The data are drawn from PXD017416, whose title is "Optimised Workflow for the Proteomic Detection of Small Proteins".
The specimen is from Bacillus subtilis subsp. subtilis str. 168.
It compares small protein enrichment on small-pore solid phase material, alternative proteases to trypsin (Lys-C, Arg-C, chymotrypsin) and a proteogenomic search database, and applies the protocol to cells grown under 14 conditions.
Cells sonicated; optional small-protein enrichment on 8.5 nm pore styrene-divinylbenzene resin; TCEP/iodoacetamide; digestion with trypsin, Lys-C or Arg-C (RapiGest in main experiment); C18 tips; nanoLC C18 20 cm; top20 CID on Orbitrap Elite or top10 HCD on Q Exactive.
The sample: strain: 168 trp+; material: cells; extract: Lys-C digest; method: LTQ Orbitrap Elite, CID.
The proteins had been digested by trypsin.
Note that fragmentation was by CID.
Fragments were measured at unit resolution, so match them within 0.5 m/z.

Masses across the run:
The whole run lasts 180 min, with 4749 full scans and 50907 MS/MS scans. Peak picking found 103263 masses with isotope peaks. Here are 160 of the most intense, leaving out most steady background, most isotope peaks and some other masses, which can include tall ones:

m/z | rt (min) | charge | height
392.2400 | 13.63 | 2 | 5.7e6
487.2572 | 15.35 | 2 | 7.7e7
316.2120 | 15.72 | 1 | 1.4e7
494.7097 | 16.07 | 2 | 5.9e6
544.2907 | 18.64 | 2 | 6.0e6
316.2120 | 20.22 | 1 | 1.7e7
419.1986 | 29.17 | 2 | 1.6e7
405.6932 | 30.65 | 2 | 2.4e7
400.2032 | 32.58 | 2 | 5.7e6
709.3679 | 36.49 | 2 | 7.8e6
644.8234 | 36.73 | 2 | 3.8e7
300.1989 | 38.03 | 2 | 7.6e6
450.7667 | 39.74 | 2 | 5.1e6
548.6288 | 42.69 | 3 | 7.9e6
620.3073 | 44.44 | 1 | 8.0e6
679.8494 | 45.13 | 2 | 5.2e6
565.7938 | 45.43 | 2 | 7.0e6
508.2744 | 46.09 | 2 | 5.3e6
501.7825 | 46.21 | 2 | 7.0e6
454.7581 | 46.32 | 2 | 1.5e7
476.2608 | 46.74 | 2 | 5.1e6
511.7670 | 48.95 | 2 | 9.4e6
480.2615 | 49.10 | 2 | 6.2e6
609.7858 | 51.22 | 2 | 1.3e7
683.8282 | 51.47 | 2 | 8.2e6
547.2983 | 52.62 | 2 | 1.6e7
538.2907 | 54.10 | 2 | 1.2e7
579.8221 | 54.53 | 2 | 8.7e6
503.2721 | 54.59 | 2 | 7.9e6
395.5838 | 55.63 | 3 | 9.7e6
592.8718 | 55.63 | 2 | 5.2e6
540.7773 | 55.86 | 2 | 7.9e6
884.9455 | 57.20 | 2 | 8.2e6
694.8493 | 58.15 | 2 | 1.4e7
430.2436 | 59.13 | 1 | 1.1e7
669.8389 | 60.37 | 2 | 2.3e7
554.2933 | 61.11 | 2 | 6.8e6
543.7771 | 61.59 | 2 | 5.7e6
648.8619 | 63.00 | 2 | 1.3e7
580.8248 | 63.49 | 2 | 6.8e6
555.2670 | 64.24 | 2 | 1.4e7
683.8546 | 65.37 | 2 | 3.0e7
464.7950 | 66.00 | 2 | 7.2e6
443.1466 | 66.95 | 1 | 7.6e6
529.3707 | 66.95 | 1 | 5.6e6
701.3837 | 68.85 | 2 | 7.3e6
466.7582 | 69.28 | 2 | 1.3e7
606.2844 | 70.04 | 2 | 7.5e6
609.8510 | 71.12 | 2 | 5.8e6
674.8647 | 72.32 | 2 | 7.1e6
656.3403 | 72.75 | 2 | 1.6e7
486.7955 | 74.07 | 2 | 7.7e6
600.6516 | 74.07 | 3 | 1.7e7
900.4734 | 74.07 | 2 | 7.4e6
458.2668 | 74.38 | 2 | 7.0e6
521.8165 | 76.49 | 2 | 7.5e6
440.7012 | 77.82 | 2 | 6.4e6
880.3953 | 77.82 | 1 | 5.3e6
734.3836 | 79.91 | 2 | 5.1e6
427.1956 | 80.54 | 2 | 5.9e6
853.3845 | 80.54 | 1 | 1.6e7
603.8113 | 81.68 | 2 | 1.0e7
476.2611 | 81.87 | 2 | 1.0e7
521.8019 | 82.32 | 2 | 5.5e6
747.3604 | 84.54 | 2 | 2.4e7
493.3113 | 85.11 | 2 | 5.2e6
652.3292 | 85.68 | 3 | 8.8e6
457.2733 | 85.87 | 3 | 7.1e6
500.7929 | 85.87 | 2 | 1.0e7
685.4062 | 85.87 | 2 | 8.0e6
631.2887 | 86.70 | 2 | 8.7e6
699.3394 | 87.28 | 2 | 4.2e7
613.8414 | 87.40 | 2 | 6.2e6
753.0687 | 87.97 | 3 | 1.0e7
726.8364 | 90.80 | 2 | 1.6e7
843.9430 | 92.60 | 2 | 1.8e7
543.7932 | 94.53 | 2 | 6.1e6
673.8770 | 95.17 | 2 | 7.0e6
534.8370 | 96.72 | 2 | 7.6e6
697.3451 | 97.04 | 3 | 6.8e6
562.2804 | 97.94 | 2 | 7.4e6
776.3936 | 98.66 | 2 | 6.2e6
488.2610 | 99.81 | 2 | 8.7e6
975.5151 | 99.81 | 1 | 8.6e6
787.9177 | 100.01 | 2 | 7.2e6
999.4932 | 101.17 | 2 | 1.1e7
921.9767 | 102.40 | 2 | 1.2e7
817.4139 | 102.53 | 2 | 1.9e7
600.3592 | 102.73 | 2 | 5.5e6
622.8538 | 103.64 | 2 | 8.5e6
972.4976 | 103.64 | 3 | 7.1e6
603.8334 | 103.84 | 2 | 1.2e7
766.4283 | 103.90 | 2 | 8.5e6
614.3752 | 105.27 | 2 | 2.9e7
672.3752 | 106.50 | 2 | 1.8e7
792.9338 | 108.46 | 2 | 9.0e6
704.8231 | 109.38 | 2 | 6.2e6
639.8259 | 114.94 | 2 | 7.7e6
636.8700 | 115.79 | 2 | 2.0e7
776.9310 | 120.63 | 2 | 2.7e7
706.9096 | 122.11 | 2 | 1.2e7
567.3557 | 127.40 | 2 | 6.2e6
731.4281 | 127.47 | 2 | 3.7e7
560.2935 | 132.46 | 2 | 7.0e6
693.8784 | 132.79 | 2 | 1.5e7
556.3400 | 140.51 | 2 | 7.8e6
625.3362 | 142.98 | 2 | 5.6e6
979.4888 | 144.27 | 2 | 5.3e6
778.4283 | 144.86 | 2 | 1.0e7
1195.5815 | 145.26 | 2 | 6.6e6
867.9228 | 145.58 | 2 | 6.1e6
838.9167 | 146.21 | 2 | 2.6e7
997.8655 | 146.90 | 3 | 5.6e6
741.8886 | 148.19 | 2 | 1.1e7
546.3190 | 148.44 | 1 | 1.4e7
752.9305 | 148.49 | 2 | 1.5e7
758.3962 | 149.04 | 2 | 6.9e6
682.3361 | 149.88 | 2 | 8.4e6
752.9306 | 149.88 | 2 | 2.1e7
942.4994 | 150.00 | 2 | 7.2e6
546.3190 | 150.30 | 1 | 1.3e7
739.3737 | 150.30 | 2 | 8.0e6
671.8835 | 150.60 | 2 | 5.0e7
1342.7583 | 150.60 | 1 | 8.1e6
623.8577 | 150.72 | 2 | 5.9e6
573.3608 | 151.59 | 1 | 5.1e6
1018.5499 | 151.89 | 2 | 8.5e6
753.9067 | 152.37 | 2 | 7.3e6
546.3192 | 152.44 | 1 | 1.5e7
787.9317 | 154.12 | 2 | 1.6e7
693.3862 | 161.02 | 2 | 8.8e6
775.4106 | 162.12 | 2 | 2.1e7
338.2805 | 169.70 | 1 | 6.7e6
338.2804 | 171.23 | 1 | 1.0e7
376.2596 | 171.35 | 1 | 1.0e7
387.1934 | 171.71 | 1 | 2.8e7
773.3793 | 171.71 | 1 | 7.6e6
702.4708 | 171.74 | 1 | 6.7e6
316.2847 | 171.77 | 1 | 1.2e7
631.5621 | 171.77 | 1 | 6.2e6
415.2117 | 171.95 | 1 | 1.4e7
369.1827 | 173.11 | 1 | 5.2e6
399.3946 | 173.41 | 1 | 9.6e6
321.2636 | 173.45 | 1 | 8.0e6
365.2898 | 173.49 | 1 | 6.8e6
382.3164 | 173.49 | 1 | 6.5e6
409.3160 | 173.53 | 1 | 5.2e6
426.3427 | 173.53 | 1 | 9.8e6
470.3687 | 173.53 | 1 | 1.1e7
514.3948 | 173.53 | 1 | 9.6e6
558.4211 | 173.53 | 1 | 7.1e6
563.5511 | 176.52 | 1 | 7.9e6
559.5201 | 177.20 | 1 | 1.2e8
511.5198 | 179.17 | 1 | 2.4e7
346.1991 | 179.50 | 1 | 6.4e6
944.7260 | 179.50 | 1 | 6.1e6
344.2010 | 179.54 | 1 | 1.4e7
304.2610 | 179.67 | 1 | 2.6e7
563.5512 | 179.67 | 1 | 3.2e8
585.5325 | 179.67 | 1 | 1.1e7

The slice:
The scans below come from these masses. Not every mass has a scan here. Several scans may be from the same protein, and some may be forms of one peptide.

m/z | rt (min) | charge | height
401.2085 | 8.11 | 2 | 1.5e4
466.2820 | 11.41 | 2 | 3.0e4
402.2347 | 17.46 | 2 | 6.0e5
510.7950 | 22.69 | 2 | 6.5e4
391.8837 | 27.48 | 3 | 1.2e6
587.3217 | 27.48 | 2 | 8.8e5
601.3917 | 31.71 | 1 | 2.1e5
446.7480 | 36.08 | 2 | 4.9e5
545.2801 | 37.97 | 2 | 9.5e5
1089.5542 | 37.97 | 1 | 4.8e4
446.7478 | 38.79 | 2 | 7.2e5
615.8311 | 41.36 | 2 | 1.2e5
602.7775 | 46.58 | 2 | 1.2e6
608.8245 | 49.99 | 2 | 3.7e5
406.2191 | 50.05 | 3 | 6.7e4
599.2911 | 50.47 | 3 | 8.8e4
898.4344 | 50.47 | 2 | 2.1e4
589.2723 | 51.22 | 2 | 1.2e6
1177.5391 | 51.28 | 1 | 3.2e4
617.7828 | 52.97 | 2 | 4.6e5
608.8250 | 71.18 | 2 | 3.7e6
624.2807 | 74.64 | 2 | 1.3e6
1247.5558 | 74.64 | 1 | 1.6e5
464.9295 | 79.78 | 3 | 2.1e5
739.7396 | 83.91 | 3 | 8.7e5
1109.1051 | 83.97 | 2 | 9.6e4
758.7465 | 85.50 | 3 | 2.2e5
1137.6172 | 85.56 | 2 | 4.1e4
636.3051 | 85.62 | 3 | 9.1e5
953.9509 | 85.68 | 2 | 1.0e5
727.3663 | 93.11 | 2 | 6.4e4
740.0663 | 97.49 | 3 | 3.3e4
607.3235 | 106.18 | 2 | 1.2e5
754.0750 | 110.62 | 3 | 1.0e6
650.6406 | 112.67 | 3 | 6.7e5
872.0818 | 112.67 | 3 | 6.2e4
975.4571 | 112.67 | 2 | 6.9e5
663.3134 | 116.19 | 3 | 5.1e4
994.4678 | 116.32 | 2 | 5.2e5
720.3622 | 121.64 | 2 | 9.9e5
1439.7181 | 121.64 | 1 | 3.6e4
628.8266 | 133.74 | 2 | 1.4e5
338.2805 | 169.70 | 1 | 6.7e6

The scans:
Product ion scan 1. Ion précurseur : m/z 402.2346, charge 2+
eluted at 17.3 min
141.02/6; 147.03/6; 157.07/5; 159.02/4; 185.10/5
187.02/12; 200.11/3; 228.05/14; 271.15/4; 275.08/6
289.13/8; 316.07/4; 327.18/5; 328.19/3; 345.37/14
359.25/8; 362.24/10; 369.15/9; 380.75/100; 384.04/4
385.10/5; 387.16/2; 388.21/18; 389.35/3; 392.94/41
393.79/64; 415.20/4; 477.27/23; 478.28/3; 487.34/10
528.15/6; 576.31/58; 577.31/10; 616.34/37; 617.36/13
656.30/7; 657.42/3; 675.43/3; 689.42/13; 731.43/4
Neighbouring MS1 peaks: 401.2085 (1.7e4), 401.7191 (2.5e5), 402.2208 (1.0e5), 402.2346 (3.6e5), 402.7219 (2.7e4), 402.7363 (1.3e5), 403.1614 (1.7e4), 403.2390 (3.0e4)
Top hit: (+43.01)-AIVDSKK
Reliability: 0.80
Could also be: something else (0.20)
Source protein: Pyruvate dehydrogenase E1 component subunit alpha (pdhA, P21881), if the peptide is right
Annotation: y5 (576.31) | prec-H2O^2 (392.94) | y4 (477.27) | y6^2 (345.37) | b2 (228.05) | y6 (689.42) | y5 iso1 (577.31) | y3 (362.24) | y5^2 (289.13) | y2 (275.08) | y1 (147.03) | b3 (327.18) | y4 iso1 (478.28) | a2 (200.11)

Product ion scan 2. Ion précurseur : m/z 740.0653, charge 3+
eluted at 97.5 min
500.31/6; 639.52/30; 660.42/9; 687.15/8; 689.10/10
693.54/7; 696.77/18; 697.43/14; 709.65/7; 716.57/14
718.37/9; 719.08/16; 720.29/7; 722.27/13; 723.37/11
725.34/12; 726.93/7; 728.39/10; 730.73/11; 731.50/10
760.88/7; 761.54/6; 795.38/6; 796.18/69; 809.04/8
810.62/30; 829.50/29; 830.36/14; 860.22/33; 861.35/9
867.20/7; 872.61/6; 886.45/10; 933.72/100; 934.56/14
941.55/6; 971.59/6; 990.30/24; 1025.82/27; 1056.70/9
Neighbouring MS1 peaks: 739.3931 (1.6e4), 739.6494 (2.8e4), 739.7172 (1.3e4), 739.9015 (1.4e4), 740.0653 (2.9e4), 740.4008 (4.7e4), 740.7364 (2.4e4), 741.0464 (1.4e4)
Top hit: APAIFVVQN(+0.98)NRYAISTPVEK
Reliability: 0.75
Could also be: APAIFVVQNN(+0.98)RYAISTPVEK (0.15)
Localization is not certain.
Source protein: Pyruvate dehydrogenase E1 component subunit alpha (pdhA, P21881)
Annotation (best match): y16^2 (933.72) | y15^2 (860.22) | y14^2 (810.62) | y11^2 (639.52) | y18^2 (1025.82) | y17^2 (990.30) | y12^2 (696.77) | y19^3 (716.57) | y6 (660.42) | y13^2 (760.88) | b5 (500.31) | b9 (941.55)

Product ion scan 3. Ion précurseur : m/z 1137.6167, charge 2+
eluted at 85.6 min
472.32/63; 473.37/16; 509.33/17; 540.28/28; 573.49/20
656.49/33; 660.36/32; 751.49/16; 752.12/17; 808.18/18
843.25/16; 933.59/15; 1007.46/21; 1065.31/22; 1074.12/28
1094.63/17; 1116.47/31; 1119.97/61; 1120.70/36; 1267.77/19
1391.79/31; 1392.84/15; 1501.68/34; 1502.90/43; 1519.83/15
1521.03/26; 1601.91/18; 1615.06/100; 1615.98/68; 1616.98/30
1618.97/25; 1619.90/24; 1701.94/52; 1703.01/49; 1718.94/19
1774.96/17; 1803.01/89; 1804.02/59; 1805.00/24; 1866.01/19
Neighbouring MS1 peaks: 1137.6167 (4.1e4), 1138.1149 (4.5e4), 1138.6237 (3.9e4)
Top hit: (+57.02)-APAIFVVQNNRYAISTPVEK
Reliability: 0.25
Could also be: something else (0.75)
Source protein: Pyruvate dehydrogenase E1 component subunit alpha (pdhA, P21881), if the peptide is right
Annotation: b14 (1615.06) | b16 (1803.01) | b14 iso1 (1615.98) | y4 (472.32) | b16 iso1 (1804.02) | b15 (1701.94) | b15 iso1 (1703.01) | b13 (1501.68) | b6 (656.49) | y6 (660.36) | y12 (1391.79) | y14 (1618.97) | y14 iso1 (1619.90) | y9 (1007.46) | y5 (573.49) | b11 (1267.77) | b14^2 (808.18) | y14-NH3 (1601.91) | b10-NH3 (1094.63) | a16 (1774.96) | b13^2 or y13-H2O^2 (751.49) | y4 iso1 (473.37) | y12 iso1 (1392.84) | y13 (1519.83)

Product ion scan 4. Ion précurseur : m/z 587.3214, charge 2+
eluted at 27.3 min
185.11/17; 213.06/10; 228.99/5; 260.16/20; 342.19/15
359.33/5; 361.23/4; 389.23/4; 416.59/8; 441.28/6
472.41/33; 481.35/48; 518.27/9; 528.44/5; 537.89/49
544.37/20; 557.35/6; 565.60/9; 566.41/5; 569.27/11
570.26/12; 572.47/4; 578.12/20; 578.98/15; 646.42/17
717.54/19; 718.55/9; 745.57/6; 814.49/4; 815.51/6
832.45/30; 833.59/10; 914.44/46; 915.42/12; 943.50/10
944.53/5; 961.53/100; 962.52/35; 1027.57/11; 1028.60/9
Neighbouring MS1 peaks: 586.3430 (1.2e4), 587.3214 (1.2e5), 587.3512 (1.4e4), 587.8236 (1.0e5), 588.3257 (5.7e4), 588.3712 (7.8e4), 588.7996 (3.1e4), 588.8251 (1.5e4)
Top hit: VIEDAKEEIK
Reliability: 0.99
Source protein: Pyruvate dehydrogenase E1 component subunit alpha (pdhA, P21881)
Annotation: y8 (961.53) | y9^2 (537.89) | y8^2 (481.35) | b8 (914.44) | y8 iso1 (962.52) | y8-H2O^2 (472.41) | y7 (832.45) | y2 (260.16) | y6 (717.54) | a2 (185.11) | y5 (646.42) | b3 (342.19) | b8 iso1 (915.42) | b9 (1027.57) | y7 iso1 (833.59) | y8-H2O (943.50) | b2 (213.06) | b9 iso1 (1028.60) | y6 iso1 (718.55) | y4 (518.27) | y7^2 (416.59) | y7-NH3 (815.51) | b5 (528.44) | y6^2 (359.33) | y7-H2O (814.49) | y3 (389.23)

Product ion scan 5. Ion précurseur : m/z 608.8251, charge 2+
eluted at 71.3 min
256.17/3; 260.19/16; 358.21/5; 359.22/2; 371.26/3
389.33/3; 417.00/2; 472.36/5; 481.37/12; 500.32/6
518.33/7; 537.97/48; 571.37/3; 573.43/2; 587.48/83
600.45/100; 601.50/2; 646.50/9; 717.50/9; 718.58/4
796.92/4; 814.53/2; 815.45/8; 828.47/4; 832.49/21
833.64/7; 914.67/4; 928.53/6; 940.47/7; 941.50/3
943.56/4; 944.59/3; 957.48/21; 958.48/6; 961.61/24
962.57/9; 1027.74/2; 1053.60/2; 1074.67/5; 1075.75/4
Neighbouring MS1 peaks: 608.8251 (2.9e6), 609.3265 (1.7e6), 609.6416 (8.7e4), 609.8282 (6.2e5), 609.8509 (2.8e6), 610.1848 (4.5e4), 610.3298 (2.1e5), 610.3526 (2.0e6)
Against scan 4, this peptide measures about 43.01 Da heavier. Shared peaks include scan 4's y4, y5, y6, y7, y7^2, y8, y8^2 and y9^2. Moved by the same mass: scan 4's b2 to 256.17, b5 to 571.37, b8 to 957.48.
Top hit: (+43.01)-VIEDAKEEIK
Reliability: 0.90
Source protein: Pyruvate dehydrogenase E1 component subunit alpha (pdhA, P21881)
Annotation: y9^2 (537.97) | y8 (961.61) | b8 (957.48) | y7 (832.49) | y2 (260.19) | y8^2 (481.37) | y5 (646.50) | y8 iso1 (962.57) | y6 (717.50) | y7-NH3 (815.45) | b8-NH3 (940.47) | y4 (518.33) | y7 iso1 (833.64) | b8 iso1 (958.48) | y9 (1074.67) | a4 (472.36) | y6 iso1 (718.58) | y8-H2O (943.56) | y9 iso1 (1075.75) | b7 (828.47) | b5 (571.37) | b2 (256.17) | y3 (389.33) | y3-H2O (371.26) | b8-NH3 iso1 (941.50) | y7-H2O (814.53) | y7^2 (417.00) | b9-NH3 (1053.60)

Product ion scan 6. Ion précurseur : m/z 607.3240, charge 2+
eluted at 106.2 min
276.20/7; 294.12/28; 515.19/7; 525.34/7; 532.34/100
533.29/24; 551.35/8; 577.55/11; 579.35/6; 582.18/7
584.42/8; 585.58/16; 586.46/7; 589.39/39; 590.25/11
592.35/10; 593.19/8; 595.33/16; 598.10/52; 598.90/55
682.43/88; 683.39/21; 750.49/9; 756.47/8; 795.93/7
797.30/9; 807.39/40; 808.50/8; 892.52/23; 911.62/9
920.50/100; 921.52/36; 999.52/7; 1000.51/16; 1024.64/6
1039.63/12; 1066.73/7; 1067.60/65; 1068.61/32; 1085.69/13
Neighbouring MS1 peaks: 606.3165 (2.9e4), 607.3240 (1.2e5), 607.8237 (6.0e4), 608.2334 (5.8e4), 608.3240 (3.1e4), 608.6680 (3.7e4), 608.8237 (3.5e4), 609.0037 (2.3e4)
Top hit: RLFDMSGLFK
Reliability: 0.99
Source protein: Anti-sigma F factor antagonist (spoIIAA, P10727)
Annotation: b8 (920.50) | b4 (532.34) | y6 (682.43) | b9 (1067.60) | prec-H2O^2 (598.10) | b7 (807.39) | b8 iso1 (921.52) | b9 iso1 (1068.61) | y2 (294.12) | b4 iso1 (533.29) | a8 (892.52) | y6 iso1 (683.39) | y9-H2O or a9 (1039.63) | b6 (750.49) | y7 (797.30) | y5 (551.35) | b7 iso1 (808.50) | b9-H2O^2 (525.34) | b4-NH3 (515.19)

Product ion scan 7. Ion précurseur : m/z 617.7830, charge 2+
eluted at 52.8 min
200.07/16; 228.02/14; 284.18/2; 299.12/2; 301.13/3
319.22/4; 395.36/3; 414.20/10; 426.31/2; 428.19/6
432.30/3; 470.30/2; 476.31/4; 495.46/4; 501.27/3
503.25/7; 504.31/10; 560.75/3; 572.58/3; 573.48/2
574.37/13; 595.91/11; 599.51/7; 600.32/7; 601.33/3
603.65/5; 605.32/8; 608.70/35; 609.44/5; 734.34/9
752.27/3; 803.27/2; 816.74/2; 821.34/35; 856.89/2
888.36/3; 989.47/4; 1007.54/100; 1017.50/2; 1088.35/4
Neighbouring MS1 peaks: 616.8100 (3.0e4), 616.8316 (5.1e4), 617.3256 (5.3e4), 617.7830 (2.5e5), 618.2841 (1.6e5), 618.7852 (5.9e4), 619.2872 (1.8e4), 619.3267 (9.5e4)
Top hit: (+57.02)-GLWSEEEEAK
Reliability: 0.80
Could also be: something else (0.20)
Source protein: Pyruvate dehydrogenase E1 component subunit alpha (pdhA, P21881), if the peptide is right
Annotation: y8 (1007.54) | prec-H2O^2 (608.70) | y7 (821.34) | a2 or y2-H2O (200.07) | b2 (228.02) | y8^2 (504.31) | b3 (414.20) | y6 (734.34) | y5 (605.32) | b9 (1088.35) | y4 (476.31) | y9^2 (560.75) | b4 (501.27) | b7 (888.36) | b8 (1017.50) | y7-H2O (803.27)

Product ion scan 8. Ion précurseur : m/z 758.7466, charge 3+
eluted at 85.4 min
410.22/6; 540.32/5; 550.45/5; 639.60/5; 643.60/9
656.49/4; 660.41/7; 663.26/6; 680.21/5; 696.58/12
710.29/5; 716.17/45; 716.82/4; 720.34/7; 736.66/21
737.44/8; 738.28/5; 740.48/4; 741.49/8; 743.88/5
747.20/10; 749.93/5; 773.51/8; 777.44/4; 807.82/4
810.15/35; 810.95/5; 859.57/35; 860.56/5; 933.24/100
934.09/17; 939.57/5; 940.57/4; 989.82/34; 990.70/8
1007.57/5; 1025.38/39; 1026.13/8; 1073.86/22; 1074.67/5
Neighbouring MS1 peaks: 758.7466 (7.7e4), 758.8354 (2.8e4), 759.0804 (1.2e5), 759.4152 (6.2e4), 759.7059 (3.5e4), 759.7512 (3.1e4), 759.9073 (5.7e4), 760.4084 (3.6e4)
Top hit: (+57.02)-APAIFVVQNNRYAISTPVEK
Reliability: 0.75
Could also be: something else (0.25)
Source protein: Pyruvate dehydrogenase E1 component subunit alpha (pdhA, P21881), if the peptide is right
Annotation: y16^2 (933.24) | b12^2 or y19^3 (716.17) | y18^2 (1025.38) | y14^2 (810.15) | y15^2 (859.57) | y17^2 (989.82) | y19^2 (1073.86) | y12^2 (696.58) | y7 (773.51) | y6 (660.41) | b4 (410.22) | y11^2 (639.60) | y9 (1007.57) | b6 (656.49)

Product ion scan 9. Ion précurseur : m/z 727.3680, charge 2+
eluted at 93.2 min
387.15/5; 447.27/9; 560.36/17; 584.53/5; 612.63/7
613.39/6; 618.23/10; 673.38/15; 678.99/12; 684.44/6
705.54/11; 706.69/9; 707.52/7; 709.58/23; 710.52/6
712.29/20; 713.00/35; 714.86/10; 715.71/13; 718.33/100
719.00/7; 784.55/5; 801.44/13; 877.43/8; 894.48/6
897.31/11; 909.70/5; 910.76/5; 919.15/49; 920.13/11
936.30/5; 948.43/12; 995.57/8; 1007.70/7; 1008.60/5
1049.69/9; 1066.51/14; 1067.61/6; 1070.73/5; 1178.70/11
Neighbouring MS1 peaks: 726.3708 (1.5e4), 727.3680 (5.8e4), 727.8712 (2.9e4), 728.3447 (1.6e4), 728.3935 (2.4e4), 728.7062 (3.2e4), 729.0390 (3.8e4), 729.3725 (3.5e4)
Top hit: QFETFQILNE(+57.02)K
Reliability: 0.70
Could also be: something else (0.30)
Source protein: Pyruvate dehydrogenase E1 component subunit alpha (pdhA, P21881), if the peptide is right
Annotation: prec-H2O^2 (718.33) | y4 (560.36) | y5 (673.38) | y6 (801.44) | y7 (948.43) | y9 (1178.70) | y8 (1049.69) | y3 (447.27) | b7-NH3 (877.43) | b8 (1007.70) | b7 (894.48) | b3-H2O (387.15) | y6-NH3 (784.55) | b8 iso1 (1008.60)

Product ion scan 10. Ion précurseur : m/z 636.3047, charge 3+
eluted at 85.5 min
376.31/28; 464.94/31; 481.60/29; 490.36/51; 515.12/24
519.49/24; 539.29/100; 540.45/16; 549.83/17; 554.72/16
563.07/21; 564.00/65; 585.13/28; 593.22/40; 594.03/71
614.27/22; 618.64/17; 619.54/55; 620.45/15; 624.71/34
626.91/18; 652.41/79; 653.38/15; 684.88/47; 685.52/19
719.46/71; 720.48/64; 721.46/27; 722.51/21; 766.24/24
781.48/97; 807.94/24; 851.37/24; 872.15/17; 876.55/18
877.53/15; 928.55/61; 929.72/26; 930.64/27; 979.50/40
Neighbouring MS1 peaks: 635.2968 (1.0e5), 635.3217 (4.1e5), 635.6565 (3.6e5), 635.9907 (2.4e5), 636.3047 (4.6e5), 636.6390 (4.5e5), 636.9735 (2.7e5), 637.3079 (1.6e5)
Top hit: MPHNLEEQFEIYTQK
Reliability: 0.99
Source protein: Pyruvate dehydrogenase E1 component subunit alpha (pdhA, P21881)
Annotation: y4 (539.29) | y6 (781.48) | y5 (652.41) | b9^2 (564.00) | y7 (928.55) | b8^2 (490.36) | b11^2 (684.88) | b8 (979.50) | y9^2 or b5 (593.22) | y7^2 (464.94) | y3 (376.31) | y7 iso1 (929.72) | b13-H2O^2 (807.94) | b7 (851.37) | b14-H2O^2 (872.15) | y4 iso1 (540.45) | y5 iso1 (653.38)

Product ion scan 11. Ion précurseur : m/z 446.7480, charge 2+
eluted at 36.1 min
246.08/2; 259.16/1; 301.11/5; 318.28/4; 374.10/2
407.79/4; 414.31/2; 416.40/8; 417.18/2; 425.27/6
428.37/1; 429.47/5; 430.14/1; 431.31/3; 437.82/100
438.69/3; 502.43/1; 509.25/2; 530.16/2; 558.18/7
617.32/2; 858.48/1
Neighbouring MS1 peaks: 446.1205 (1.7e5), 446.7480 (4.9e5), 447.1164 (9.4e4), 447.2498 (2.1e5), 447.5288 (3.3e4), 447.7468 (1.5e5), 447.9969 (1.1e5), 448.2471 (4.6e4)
Top hit: QFDAIK(+43.01)K
Reliability: 0.50
Could also be: QFDAIKK(+43.01) (0.40)
Localization is not certain.
Source protein: Pyruvate dehydrogenase E1 component subunit alpha (pdhA, P21881)
Annotation (best match): prec-H2O^2 (437.82) | b5-NH3 (558.18) | y2-NH3 (301.11) | y2 (318.28) | y3 (431.31) | y5 (617.32) | b2-NH3 (259.16)

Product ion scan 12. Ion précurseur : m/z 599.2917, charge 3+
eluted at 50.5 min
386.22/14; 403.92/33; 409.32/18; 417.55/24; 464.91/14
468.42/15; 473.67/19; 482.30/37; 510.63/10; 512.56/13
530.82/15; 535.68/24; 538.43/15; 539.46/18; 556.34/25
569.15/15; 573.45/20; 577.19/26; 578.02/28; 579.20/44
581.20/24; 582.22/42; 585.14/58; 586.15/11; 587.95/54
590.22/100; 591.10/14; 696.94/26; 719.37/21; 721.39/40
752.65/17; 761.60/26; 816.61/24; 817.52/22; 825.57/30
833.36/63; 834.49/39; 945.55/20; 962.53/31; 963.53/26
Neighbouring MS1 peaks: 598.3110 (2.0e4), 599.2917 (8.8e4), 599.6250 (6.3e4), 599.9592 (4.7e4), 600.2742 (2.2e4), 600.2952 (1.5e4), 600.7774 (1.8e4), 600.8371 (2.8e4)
Top hit: YRTK(+43.01)EIENEWEQK
Reliability: 0.45
Could also be: (+43.01)-YRTKEIENEWEQK (0.40); something else (0.15)
Localization is not certain.
Source protein: Pyruvate dehydrogenase E1 component subunit alpha (pdhA, P21881)
Annotation (best match): y4 (590.22) | y6 (833.36) | b5 (721.39) | y7 (962.53) | b12^2 (825.57) | b11^2 (761.60) | b10^2 (696.94) | y6^2 or b6^2 (417.55) | y5 (719.37) | b7-H2O (945.55) | b8^2 (539.46) | y8^2 (538.43) | y4 iso1 (591.10) | y3-H2O (386.22)

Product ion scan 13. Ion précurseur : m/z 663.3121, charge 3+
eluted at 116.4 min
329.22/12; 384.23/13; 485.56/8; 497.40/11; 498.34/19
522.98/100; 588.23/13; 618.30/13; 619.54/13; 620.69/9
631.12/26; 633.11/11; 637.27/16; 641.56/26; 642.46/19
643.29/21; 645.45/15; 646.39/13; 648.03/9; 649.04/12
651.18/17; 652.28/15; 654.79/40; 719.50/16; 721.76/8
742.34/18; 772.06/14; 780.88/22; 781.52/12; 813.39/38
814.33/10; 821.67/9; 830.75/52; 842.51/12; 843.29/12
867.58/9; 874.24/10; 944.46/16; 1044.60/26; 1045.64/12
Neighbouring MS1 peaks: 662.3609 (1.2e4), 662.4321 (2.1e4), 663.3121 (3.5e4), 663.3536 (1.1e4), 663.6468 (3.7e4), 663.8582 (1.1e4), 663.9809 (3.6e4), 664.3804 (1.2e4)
Top hit: (+43.01)-GEVVNEAAMPDLTDDQLK
Reliability: 0.35
Could also be: something else (0.65)
Source protein: Pyruvate dehydrogenase E1 component subunit alpha (pdhA, P21881), if the peptide is right
Annotation: y9^2 (522.98) | y15^2 (830.75) | b8 (813.39) | y9 (1044.60) | y14^2 (780.88) | a6 (643.29) | b7 (742.34) | y6 (719.50) | b9 or y17^2 (944.46) | y14-H2O^2 (772.06) | y10^2 (588.23) | y5 (618.30) | b3 (329.22) | y9 iso1 (1045.64) | b8 iso1 (814.33)

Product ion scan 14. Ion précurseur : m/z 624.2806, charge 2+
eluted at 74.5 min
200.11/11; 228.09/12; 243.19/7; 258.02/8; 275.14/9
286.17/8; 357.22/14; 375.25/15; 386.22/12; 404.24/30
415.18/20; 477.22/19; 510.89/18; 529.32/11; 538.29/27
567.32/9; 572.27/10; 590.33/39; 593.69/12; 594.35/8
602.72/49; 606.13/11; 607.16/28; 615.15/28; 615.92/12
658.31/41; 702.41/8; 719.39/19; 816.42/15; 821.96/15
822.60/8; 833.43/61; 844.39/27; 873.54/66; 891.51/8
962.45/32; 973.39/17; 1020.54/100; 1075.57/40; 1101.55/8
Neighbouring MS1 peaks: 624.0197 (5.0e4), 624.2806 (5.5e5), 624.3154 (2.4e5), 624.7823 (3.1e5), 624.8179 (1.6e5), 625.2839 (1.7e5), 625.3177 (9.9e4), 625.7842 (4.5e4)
Top hit: (+43.01)-EIENEWEQK
Reliability: 0.90
Source protein: Pyruvate dehydrogenase E1 component subunit alpha (pdhA, P21881)
Annotation: y6 (833.43) | b5 (658.31) | y8 (1075.57) | y4 (590.33) | y7 (962.45) | y3 (404.24) | prec-H2O^2 (615.15) | y8^2 (538.29) | b6 (844.39) | b3 (415.18) | y5 (719.39) | b7 (973.39) | y6-NH3 or a6 (816.42) | y3-H2O (386.22) | b4 (529.32) | y4-H2O (572.27) | y2 (275.14) | b8 (1101.55) | y5-NH3 (702.41) | b2 (286.17)

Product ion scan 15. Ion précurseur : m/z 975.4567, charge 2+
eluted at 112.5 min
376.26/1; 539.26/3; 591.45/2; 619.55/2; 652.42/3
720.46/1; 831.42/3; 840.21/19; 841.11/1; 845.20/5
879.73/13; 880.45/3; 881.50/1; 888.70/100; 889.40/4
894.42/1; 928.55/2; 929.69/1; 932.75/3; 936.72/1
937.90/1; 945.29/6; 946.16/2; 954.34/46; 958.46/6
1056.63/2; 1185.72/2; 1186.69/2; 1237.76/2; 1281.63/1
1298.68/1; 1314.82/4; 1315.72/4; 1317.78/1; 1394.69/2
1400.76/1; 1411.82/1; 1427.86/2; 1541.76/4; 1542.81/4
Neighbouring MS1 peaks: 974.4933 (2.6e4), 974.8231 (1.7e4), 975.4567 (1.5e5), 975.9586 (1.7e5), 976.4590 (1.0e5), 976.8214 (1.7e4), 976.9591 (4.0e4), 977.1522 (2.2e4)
Against scan 10, this peptide measures about 43.01 Da heavier. Recurring here: that scan's y3, y4 and y5. Moved by the same mass: scan 10's b7 to 894.42.
Top hit: (+43.01)-MPHNLEEQFEIYTQK
Reliability: 0.85
Could also be: something else (0.15)
Source protein: Pyruvate dehydrogenase E1 component subunit alpha (pdhA, P21881)
Annotation: y14^2 (888.70) | y13^2 (840.21) | y14-H2O^2 (879.73) | y12 iso1 (1542.81) | y10 iso1 (1315.72) | y10 (1314.82) | y12 (1541.76) | y4 (539.26) | y5 (652.42) | y9 (1185.72) | y11 (1427.86) | y3 (376.26) | b7 (894.42)

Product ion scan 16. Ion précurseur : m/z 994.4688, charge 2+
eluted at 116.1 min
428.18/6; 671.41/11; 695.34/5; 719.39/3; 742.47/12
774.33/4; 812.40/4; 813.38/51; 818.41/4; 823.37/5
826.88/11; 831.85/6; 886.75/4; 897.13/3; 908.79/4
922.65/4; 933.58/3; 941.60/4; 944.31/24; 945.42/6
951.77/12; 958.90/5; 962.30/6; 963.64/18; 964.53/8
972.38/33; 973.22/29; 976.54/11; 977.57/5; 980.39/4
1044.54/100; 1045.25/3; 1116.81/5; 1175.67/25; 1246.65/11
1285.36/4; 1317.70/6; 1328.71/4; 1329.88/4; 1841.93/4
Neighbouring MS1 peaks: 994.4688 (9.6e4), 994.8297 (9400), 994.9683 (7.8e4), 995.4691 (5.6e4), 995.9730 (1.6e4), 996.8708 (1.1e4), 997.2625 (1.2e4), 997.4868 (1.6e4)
Top hit: (+43.01)-GEVVNEAAMPDLTDDQLK
Reliability: 0.40
Could also be: something else (0.60)
Source protein: Pyruvate dehydrogenase E1 component subunit alpha (pdhA, P21881), if the peptide is right
Annotation: y9 (1044.54) | b8 (813.38) | y10 (1175.67) | b9 (944.31) | b7 (742.47) | b6 (671.41) | y11 (1246.65) | b4 (428.18) | y12 (1317.70) | b9 iso1 (945.42) | b17 (1841.93) | y6 (719.39)

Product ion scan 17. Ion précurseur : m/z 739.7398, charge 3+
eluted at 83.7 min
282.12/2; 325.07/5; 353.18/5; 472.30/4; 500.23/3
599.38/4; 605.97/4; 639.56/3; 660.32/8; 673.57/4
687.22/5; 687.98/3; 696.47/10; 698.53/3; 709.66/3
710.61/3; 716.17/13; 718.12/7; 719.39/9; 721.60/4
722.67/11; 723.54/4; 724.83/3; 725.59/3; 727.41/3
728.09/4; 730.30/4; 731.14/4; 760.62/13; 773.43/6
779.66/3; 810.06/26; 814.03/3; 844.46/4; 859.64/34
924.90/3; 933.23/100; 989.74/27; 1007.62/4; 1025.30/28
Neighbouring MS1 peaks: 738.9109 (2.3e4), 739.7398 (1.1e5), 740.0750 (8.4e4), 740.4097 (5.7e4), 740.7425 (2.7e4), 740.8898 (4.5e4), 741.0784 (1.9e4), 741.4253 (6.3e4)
Top hit: APAIFVVQNNRYAISTPVEK
Reliability: 0.99
Source protein: Pyruvate dehydrogenase E1 component subunit alpha (pdhA, P21881)
Annotation: y16^2 (933.23) | y15^2 (859.64) | y18^2 (1025.30) | y17^2 (989.74) | y14^2 (810.06) | y19^3 (716.17) | y13^2 (760.62) | b13^2 (722.67) | y12^2 (696.47) | y6 (660.32) | y7 (773.43) | b4 (353.18) | b11^2 (605.97) | y4 (472.30) | y9 (1007.62) | y8 (844.46) | b6 (599.38) | b7 (698.53) | y11^2 (639.56) | b5 (500.23) | b14^2 (779.66)

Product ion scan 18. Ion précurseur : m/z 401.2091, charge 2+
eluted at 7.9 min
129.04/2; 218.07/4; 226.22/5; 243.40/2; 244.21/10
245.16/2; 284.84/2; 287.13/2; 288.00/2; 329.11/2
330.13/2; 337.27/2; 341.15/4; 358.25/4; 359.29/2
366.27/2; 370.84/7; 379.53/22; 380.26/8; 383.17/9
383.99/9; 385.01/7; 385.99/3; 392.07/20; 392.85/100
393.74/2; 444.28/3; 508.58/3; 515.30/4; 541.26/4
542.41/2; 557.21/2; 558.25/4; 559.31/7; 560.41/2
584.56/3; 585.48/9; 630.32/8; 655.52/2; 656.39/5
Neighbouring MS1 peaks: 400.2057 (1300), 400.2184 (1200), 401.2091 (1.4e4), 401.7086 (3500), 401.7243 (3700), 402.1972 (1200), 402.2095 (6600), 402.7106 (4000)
Top hit: K(+43.01)ADAEPK
Reliability: 0.60
Could also be: (+43.01)-KADAEPK (0.30)
Localization is not certain.
Source protein: Pyruvate dehydrogenase E1 component subunit alpha (pdhA, P21881)
Annotation (best match): prec-H2O^2 (392.07) | y2 (244.21) | y6 (630.32) | y5 (559.31) | b3 (358.25) | b3-NH3 (341.15) | b5 (558.25) | y4 (444.28) | y1-H2O (129.04) | y5 iso1 (560.41) | a3 (330.13)

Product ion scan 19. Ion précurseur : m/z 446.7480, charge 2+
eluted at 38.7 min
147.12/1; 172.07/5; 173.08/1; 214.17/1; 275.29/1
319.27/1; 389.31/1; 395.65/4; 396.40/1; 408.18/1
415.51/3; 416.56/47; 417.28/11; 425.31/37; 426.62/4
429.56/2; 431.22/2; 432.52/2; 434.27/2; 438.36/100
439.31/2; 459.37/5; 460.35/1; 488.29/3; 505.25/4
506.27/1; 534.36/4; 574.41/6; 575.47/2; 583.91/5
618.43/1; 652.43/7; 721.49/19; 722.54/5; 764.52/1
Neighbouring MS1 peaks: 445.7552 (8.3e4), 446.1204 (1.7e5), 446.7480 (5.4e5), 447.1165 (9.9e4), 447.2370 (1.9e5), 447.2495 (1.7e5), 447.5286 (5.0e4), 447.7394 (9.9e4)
Top hit: (+43.01)-QFDAIKK
Reliability: 0.85
Could also be: something else (0.15)
Source protein: Pyruvate dehydrogenase E1 component subunit alpha (pdhA, P21881)
Annotation: y6 (721.49) | b3-NH3 (417.28) | y5 (574.41) | y4 (459.37) | y6 iso1 (722.54) | b1 (172.07) | b4 (505.25) | b4-NH3 (488.29) | y5 iso1 (575.47) | y2 (275.29) | y1 (147.12) | y4 iso1 (460.35) | b4 iso1 (506.27)

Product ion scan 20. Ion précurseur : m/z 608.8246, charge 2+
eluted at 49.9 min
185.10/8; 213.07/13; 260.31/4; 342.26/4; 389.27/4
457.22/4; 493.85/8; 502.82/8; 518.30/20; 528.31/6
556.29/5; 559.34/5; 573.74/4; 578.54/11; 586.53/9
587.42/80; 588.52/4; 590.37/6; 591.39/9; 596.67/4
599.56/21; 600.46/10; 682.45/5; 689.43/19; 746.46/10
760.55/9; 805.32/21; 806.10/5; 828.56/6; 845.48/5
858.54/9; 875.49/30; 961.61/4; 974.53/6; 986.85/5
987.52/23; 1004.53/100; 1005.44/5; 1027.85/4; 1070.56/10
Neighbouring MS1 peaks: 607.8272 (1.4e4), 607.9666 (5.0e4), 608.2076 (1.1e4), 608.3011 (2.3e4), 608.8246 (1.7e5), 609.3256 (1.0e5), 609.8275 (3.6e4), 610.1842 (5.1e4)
The same precursor as scan 5, but 21 min earlier. A modification may sit on another residue here, which would move the fragments between the two sites. Recurring here: that scan's b7, y2, y3 and y4.
Top hit: VIEDAK(+43.01)EEIK
Reliability: 0.90
Source protein: Pyruvate dehydrogenase E1 component subunit alpha (pdhA, P21881)
Annotation: y8 (1004.53) | y7 (875.49) | y8-NH3 (987.52) | y4 (518.30) | y5 (689.43) | b2 (213.07) | b9 (1070.56) | y6 (760.55) | y7-NH3 (858.54) | a2 (185.10) | y8^2 (502.82) | y8-H2O^2 (493.85) | b7 (828.56) | b5 (528.31) | y9^2 (559.34) | b6-NH3 (682.45) | y8 iso1 (1005.44) | b3 (342.26) | b4 (457.22) | y3 (389.27) | y2 (260.31)

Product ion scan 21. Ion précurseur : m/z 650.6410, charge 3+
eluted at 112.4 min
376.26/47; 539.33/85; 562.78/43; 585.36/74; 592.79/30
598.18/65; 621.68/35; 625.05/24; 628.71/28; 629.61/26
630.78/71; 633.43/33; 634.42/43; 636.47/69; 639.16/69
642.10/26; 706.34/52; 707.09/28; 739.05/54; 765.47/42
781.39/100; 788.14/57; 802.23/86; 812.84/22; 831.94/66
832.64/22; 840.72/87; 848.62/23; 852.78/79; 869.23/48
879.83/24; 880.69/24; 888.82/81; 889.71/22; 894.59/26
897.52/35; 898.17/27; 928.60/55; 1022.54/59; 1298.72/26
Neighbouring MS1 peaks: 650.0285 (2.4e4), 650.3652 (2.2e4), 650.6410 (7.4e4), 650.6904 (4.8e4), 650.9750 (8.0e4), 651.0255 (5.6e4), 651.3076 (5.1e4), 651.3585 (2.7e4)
The same neutral mass as scan 15, in a different charge state and at about the same time. The peaks in common include that scan's b7, y3, y4 and y14^2.
Top hit: (+43.01)-MPHNLEEQFEIYTQK
Reliability: 0.85
Could also be: something else (0.15)
Source protein: Pyruvate dehydrogenase E1 component subunit alpha (pdhA, P21881)
Annotation: y6 (781.39) | y4 (539.33) | y14^2 (888.82) | b9^2 (585.36) | b5 (636.47) | b8 (1022.54) | b12^2 (788.14) | y7 (928.60) | b11^2 (706.34) | y3 (376.26) | b6 (765.47) | y14^3 (592.79) | b10 (1298.72) | b7 (894.59)

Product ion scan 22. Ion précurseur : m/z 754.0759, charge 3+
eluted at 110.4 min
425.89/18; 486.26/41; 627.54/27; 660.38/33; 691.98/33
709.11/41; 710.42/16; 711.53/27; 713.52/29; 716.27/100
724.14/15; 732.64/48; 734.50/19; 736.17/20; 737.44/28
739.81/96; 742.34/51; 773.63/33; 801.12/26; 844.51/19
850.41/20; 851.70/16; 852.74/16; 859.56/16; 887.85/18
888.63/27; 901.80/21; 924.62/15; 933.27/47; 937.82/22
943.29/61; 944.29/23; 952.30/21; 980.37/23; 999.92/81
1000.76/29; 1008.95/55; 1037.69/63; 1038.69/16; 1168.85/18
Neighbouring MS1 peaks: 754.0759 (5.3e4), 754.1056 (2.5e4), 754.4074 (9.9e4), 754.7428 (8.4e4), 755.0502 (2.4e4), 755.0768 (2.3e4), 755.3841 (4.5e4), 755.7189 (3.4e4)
Top hit: (+43.01)-APAIFVVQNNRYAISTPVEK
Reliability: 0.30
Could also be: something else (0.70)
Source protein: Pyruvate dehydrogenase E1 component subunit alpha (pdhA, P21881), if the peptide is right
Annotation: y19^3 (716.27) | b17^2 (943.29) | y16^2 (933.27) | b12^2 (709.11) | y7 (773.63) | y6 (660.38) | a7 (713.52) | b11^2 (627.54) | b14^2 or y14-H2O^2 (801.12) | y8 (844.51) | y15^2 (859.56)

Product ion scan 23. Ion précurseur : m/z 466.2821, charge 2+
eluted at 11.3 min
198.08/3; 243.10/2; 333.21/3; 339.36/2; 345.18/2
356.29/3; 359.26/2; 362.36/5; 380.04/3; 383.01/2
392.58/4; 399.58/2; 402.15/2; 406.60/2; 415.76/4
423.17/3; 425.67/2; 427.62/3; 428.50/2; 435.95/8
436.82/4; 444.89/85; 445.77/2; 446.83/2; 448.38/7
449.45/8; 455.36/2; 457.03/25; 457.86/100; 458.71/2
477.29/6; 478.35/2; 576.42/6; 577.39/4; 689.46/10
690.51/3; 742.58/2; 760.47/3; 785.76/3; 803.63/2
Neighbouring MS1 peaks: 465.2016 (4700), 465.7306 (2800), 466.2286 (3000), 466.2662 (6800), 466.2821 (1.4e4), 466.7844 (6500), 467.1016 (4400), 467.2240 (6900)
Top hit: K(+43.01)AIVDSKK
Reliability: 0.65
Could also be: (+43.01)-KAIVDSKK (0.20)
Localization is not certain.
Source protein: Pyruvate dehydrogenase E1 component subunit alpha (pdhA, P21881)
Annotation (best match): prec-H2O^2 (457.03) | y6 (689.46) | y5 (576.42) | y4 (477.29) | y3 (362.36) | b3 (356.29) | y7 (760.47) | y6 iso1 (690.51) | y4 iso1 (478.35) | b4 (455.36) | y7-H2O (742.58)

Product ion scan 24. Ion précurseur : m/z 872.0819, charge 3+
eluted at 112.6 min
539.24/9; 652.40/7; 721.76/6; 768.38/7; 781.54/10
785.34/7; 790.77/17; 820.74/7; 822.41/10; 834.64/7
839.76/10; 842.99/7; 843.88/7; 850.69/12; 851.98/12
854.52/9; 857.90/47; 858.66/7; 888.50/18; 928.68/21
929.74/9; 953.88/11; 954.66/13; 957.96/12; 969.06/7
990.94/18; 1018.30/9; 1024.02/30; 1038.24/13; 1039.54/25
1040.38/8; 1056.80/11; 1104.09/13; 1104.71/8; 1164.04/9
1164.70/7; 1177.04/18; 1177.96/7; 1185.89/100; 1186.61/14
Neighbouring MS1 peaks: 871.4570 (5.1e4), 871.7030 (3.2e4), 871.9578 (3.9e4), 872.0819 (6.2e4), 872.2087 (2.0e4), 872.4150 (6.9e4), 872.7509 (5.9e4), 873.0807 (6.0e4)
Top hit: (+43.01)-IMYEKMPHNLEEQFEIYTQK
Reliability: 0.50
Could also be: IMYEK(+43.01)MPHNLEEQFEIYTQK (0.40)
Localization is not certain.
Source protein: Pyruvate dehydrogenase E1 component subunit alpha (pdhA, P21881)
Annotation (best match): y9 (1185.89) | y7 (928.68) | y14^2 (888.50) | y8 (1056.80) | y6 (781.54) | y16^2 (1018.30) | y4 (539.24) | y7 iso1 (929.74) | y5 (652.40)

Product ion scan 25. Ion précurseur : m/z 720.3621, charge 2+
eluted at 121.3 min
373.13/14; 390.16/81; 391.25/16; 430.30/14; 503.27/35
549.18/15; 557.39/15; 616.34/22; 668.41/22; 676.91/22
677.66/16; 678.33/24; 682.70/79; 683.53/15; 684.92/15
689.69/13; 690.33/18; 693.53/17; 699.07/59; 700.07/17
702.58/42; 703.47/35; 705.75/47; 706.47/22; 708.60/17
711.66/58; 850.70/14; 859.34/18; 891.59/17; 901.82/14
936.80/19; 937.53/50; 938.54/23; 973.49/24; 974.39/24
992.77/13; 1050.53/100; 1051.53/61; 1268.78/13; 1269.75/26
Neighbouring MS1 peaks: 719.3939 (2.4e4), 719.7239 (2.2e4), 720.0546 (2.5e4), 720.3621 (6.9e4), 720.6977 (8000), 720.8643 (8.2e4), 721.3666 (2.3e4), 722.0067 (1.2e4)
Top hit: (+43.01)-QFETFQILNEK
Reliability: 0.90
Source protein: Pyruvate dehydrogenase E1 component subunit alpha (pdhA, P21881)
Annotation: b8 (1050.53) | y3 (390.16) | b8 iso1 (1051.53) | prec-H2O^2 (711.66) | b7 (937.53) | y4 (503.27) | b5-H2O (678.33) | b7 iso1 (938.54) | y5 (616.34) | y7 (891.59) | y3 iso1 (391.25) | b4 (549.18) | y3-NH3 (373.13) | b3-H2O (430.30) | y10 (1268.78)

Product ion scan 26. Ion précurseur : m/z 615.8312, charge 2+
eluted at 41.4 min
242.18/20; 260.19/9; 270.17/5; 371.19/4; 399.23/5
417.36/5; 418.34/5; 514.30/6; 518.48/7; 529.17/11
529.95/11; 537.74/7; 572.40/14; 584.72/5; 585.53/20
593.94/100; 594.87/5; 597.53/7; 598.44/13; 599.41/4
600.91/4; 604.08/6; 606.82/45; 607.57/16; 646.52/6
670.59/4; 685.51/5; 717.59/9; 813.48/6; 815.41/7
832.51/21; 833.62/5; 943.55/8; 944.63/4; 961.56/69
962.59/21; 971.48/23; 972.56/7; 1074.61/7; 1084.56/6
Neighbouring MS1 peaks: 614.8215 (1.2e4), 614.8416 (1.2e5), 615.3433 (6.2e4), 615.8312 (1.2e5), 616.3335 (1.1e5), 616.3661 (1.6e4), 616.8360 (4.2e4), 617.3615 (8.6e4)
Relative to scan 4, this peptide measures about 57.02 Da heavier. Shared peaks include that scan's y2, y4, y5, y6, y7 and y8. Moved by the same mass: scan 4's b2 to 270.17, b3 to 399.23, b5 to 585.53, b8 to 971.48, b9 to 1084.56.
Top hit: (+57.02)-VIEDAKEEIK
Reliability: 0.85
Could also be: something else (0.15)
Source protein: Pyruvate dehydrogenase E1 component subunit alpha (pdhA, P21881)
Annotation: y8 (961.56) | prec-H2O^2 (606.82) | b8 (971.48) | y7 (832.51) | y8 iso1 (962.59) | a2 or y2-H2O (242.18) | b5 (585.53) | y6 (717.59) | y2 (260.19) | y9 (1074.61) | b8 iso1 (972.56) | y4 (518.48) | y7-NH3 (815.41) | b9 (1084.56) | y5 (646.52) | b4 (514.30) | b2 (270.17) | a6 (685.51) | y7 iso1 (833.62) | b3 (399.23)

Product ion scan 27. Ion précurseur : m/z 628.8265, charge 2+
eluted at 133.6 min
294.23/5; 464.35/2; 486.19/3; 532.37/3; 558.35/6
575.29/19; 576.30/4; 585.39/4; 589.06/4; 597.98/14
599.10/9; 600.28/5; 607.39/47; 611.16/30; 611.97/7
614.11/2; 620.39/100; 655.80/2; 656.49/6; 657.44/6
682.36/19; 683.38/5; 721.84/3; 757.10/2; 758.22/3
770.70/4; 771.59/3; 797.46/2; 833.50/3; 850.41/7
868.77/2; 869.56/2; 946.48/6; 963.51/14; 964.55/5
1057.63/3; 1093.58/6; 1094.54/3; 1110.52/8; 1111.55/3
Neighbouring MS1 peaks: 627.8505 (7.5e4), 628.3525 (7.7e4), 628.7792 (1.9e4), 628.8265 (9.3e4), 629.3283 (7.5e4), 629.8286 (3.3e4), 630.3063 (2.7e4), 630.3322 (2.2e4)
Relative to scan 6, the neutral mass is about 43.01 Da heavier. The peaks in common include that scan's y2, y6 and y7. Shifted by that mass: that scan's b4 to 575.29, b7 to 850.41, b8 to 963.51, b9 to 1110.52.
Top hit: (+43.01)-RLFDMSGLFK
Reliability: 0.85
Could also be: something else (0.15)
Source protein: Anti-sigma F factor antagonist (spoIIAA, P10727)
Annotation: y6 (682.36) | b4 (575.29) | b8 (963.51) | b9 (1110.52) | b7 (850.41) | b8-NH3 (946.48) | b9-NH3 (1093.58) | b4-NH3 (558.35) | y2 (294.23) | y6 iso1 (683.38) | b8 iso1 (964.55) | b4 iso1 (576.30) | b9 iso1 (1111.55) | b7-NH3 (833.50) | b9-NH3 iso1 (1094.54) | y9 (1057.63) | y4 (464.35) | y7 (797.46)

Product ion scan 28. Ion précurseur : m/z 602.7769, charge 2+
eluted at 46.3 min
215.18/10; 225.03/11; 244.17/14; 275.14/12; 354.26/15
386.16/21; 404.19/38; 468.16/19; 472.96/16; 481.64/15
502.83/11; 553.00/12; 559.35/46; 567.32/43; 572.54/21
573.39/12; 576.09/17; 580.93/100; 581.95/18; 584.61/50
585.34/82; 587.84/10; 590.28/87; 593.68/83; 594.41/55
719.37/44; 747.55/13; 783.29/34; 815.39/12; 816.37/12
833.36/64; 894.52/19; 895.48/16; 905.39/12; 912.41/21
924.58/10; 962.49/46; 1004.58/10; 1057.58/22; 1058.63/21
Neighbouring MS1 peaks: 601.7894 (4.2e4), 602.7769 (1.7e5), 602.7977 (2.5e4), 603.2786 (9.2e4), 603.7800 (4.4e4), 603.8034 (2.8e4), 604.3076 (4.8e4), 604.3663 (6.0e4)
Relative to scan 14, the neutral mass is about 43.01 Da lighter. Shared peaks include that scan's y2, y3, y4, y5, y6 and y7.
Top hit: EIENEWEQK
Reliability: 0.99
Source protein: Pyruvate dehydrogenase E1 component subunit alpha (pdhA, P21881)
Annotation: y4 (590.28) | prec-H2O^2 (593.68) | y6 (833.36) | y7 (962.49) | y5 (719.37) | y3 (404.19) | b6-H2O (783.29) | y8-H2O (1057.58) | y3-H2O (386.16) | b7-H2O (912.41) | b4-H2O (468.16) | b3-H2O (354.26) | y7^2 (481.64) | y2 (275.14) | y6-NH3 (816.37) | y6-H2O (815.39) | a2 (215.18)

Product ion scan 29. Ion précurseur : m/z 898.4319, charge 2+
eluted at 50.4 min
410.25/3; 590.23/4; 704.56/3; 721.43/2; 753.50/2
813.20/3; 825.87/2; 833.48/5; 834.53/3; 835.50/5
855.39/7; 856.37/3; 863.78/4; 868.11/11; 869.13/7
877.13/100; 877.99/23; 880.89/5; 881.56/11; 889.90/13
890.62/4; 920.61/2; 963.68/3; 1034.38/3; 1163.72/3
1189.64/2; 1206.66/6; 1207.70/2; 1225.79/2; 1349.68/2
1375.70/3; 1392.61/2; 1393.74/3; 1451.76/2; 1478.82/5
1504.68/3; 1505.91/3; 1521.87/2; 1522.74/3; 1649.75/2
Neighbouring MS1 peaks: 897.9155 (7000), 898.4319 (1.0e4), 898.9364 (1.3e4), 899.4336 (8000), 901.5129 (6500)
Against scan 14, the neutral mass is about 548.30 Da heavier. Shared peaks include scan 14's y4 and y6. Moved by the same mass: scan 14's b2 to 834.53 (b6 here), b3 to 963.68 (b7 here), b5 to 1206.66 (b9 here), b6 to 1392.61 (b10 here), b7 to 1521.87 (b11 here).
Top hit: YRTK(+43.01)EIENEWEQK
Reliability: 0.65
Could also be: (+43.01)-YRTKEIENEWEQK (0.25)
Localization is not certain.
Source protein: Pyruvate dehydrogenase E1 component subunit alpha (pdhA, P21881)
Annotation (best match): b9 (1206.66) | y6 (833.48) | y4 (590.23) | b6 (834.53) | b7 (963.68) | b11-NH3 (1504.68) | b11 iso1 (1522.74) | b11 (1521.87) | b9-NH3 (1189.64) | b9 iso1 (1207.70) | b10 (1392.61) | b12 (1649.75) | b5 (721.43)

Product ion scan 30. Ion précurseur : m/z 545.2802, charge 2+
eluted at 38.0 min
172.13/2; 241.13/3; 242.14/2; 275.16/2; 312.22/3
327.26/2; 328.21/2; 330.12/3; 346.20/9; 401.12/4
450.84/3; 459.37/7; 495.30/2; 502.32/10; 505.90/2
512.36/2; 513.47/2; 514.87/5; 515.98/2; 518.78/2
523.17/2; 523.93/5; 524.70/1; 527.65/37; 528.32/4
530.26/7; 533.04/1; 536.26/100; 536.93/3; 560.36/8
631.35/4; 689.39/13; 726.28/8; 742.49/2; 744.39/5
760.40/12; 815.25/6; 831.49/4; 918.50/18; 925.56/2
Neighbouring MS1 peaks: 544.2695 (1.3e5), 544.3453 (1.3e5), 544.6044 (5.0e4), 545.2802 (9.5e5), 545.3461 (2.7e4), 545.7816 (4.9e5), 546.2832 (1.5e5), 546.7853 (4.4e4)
Top hit: (+43.01)-QSAAETIAQK
Reliability: 0.90
Source protein: Pyruvate dehydrogenase E1 component subunit alpha (pdhA, P21881)
Annotation: prec-H2O^2 (536.26) | y9 (918.50) | y6 (689.39) | y7 (760.40) | a5 (502.32) | y3 (346.20) | b7-H2O (726.28) | y5 (560.36) | b5 (530.26) | y4 (459.37) | b8 (815.25) | b7 (744.39) | b6 (631.35) | b4 (401.12) | y8 (831.49) | b3-H2O (312.22) | b3 (330.12) | b2-H2O (241.13) | y2 (275.16) | b5-H2O (512.36) | b9-H2O (925.56) | b1 (172.13) | y3-H2O (328.21)

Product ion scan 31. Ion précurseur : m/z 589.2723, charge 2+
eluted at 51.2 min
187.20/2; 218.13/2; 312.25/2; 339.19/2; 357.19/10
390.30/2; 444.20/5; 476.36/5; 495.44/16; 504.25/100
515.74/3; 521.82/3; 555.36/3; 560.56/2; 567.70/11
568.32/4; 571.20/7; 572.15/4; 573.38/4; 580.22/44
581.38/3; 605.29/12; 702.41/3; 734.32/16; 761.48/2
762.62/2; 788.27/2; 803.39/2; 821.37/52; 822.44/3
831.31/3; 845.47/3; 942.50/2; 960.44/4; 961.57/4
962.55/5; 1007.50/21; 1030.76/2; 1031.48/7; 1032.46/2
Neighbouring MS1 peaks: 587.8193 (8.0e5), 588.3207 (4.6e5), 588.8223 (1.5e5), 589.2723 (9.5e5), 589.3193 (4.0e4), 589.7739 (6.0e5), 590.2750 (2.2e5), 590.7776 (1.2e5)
Top hit: GLWSEEEEAK
Reliability: 0.99
Source protein: Pyruvate dehydrogenase E1 component subunit alpha (pdhA, P21881)
Annotation: y8^2 (504.25) | y7 (821.37) | prec-H2O^2 (580.22) | y8 (1007.50) | y8-H2O^2 (495.44) | y6 (734.32) | y5 (605.29) | b3 (357.19) | b9 (1031.48) | y4 (476.36) | b4 (444.20) | b8 (960.44) | b5 (573.38) | b6 (702.41) | b7 (831.31) | b5-H2O (555.36) | y7 iso1 (822.44) | b3-H2O (339.19) | b8-H2O (942.50) | b9 iso1 (1032.46) | y2 (218.13)

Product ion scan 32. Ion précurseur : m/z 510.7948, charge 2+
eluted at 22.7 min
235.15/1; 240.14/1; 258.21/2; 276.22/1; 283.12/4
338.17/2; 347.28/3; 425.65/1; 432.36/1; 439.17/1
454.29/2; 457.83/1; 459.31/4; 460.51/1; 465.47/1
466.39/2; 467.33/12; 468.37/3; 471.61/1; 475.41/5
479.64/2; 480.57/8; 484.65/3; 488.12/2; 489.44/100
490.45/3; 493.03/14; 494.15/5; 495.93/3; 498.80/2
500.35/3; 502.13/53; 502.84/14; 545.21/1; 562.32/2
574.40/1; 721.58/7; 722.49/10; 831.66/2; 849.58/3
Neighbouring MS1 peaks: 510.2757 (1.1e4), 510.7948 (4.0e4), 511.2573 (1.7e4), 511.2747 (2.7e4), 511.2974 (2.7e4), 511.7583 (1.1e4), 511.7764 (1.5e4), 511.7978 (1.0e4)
Top hit: K(+43.01)QFDAIKK
Reliability: 0.40
Could also be: (+43.01)-KQFDAIKK (0.10); something else (0.50)
Localization is not certain.
Source protein: Pyruvate dehydrogenase E1 component subunit alpha (pdhA, P21881), if the peptide is right
Annotation (best match): prec-H2O^2 (502.13) | y6 (721.58) | b2-NH3 (283.12) | y4 (459.31) | y7 (849.58) | y7-H2O (831.66) | y2-NH3 (258.21) | y4 iso1 (460.51)

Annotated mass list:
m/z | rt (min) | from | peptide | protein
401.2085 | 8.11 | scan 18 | K(+43.01)ADAEPK (site uncertain) | pdhA
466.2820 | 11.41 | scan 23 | K(+43.01)AIVDSKK (site uncertain) | pdhA
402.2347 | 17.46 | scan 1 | (+43.01)-AIVDSKK (uncertain) | pdhA, if the peptide is right
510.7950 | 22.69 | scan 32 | K(+43.01)QFDAIKK (only a guess) | pdhA, if the peptide is right
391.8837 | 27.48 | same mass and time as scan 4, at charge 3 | VIEDAKEEIK | pdhA
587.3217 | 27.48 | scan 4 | VIEDAKEEIK | pdhA
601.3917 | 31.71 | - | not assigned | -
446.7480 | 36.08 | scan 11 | QFDAIK(+43.01)K (site uncertain) | pdhA
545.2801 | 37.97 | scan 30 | (+43.01)-QSAAETIAQK | pdhA
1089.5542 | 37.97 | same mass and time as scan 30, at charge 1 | (+43.01)-QSAAETIAQK | pdhA
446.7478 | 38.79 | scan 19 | (+43.01)-QFDAIKK | pdhA
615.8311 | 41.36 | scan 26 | (+57.02)-VIEDAKEEIK | pdhA
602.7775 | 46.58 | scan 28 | EIENEWEQK | pdhA
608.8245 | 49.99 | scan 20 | VIEDAK(+43.01)EEIK | pdhA
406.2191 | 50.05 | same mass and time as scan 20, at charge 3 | VIEDAK(+43.01)EEIK | pdhA
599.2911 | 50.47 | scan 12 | YRTK(+43.01)EIENEWEQK (site uncertain) | pdhA
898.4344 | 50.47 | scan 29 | YRTK(+43.01)EIENEWEQK (site uncertain) | pdhA
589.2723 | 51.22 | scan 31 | GLWSEEEEAK | pdhA
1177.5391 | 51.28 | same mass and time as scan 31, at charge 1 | GLWSEEEEAK | pdhA
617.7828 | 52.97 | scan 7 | (+57.02)-GLWSEEEEAK (uncertain) | pdhA, if the peptide is right
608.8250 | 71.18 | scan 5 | (+43.01)-VIEDAKEEIK | pdhA
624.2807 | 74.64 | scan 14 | (+43.01)-EIENEWEQK | pdhA
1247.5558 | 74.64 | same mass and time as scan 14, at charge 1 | (+43.01)-EIENEWEQK | pdhA
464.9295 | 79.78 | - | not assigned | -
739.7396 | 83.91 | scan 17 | APAIFVVQNNRYAISTPVEK | pdhA
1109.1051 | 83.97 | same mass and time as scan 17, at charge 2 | APAIFVVQNNRYAISTPVEK | pdhA
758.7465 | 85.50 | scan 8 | (+57.02)-APAIFVVQNNRYAISTPVEK (uncertain) | pdhA, if the peptide is right
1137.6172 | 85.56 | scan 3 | (+57.02)-APAIFVVQNNRYAISTPVEK (only a guess) | pdhA, if the peptide is right
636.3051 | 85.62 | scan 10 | MPHNLEEQFEIYTQK | pdhA
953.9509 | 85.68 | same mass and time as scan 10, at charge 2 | MPHNLEEQFEIYTQK | pdhA
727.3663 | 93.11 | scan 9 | QFETFQILNE(+57.02)K (uncertain) | pdhA, if the peptide is right
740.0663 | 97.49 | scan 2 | APAIFVVQN(+0.98)NRYAISTPVEK (site uncertain) | pdhA
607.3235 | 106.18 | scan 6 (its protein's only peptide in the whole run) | RLFDMSGLFK | spoIIAA (rests on one peptide)
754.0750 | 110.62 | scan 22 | (+43.01)-APAIFVVQNNRYAISTPVEK (only a guess) | pdhA, if the peptide is right
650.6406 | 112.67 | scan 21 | (+43.01)-MPHNLEEQFEIYTQK | pdhA
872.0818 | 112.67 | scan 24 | (+43.01)-IMYEKMPHNLEEQFEIYTQK (site uncertain) | pdhA
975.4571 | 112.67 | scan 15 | (+43.01)-MPHNLEEQFEIYTQK | pdhA
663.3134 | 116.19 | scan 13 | (+43.01)-GEVVNEAAMPDLTDDQLK (only a guess) | pdhA, if the peptide is right
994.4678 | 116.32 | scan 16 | (+43.01)-GEVVNEAAMPDLTDDQLK (only a guess) | pdhA, if the peptide is right
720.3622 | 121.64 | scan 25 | (+43.01)-QFETFQILNEK | pdhA
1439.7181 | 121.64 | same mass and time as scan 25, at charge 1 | (+43.01)-QFETFQILNEK | pdhA
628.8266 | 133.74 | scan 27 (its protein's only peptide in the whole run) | (+43.01)-RLFDMSGLFK | spoIIAA (rests on one peptide)
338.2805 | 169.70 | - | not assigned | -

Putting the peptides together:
- Scans 2, 4, 5, 10, 11, 12, 14, 15, 17, 18, 19, 20, 21, 23, 24, 25, 26, 28, 29, 30 and 31: 12 peptides of Pyruvate dehydrogenase E1 component subunit alpha (pdhA, P21881). These scans cover residues 7-32, 196-225, 284-296, 310-329, 334-340 and 349-368 of its 371 residues. Scans 1, 3, 7, 8, 9, 13, 16, 22 and 32 may belong here too.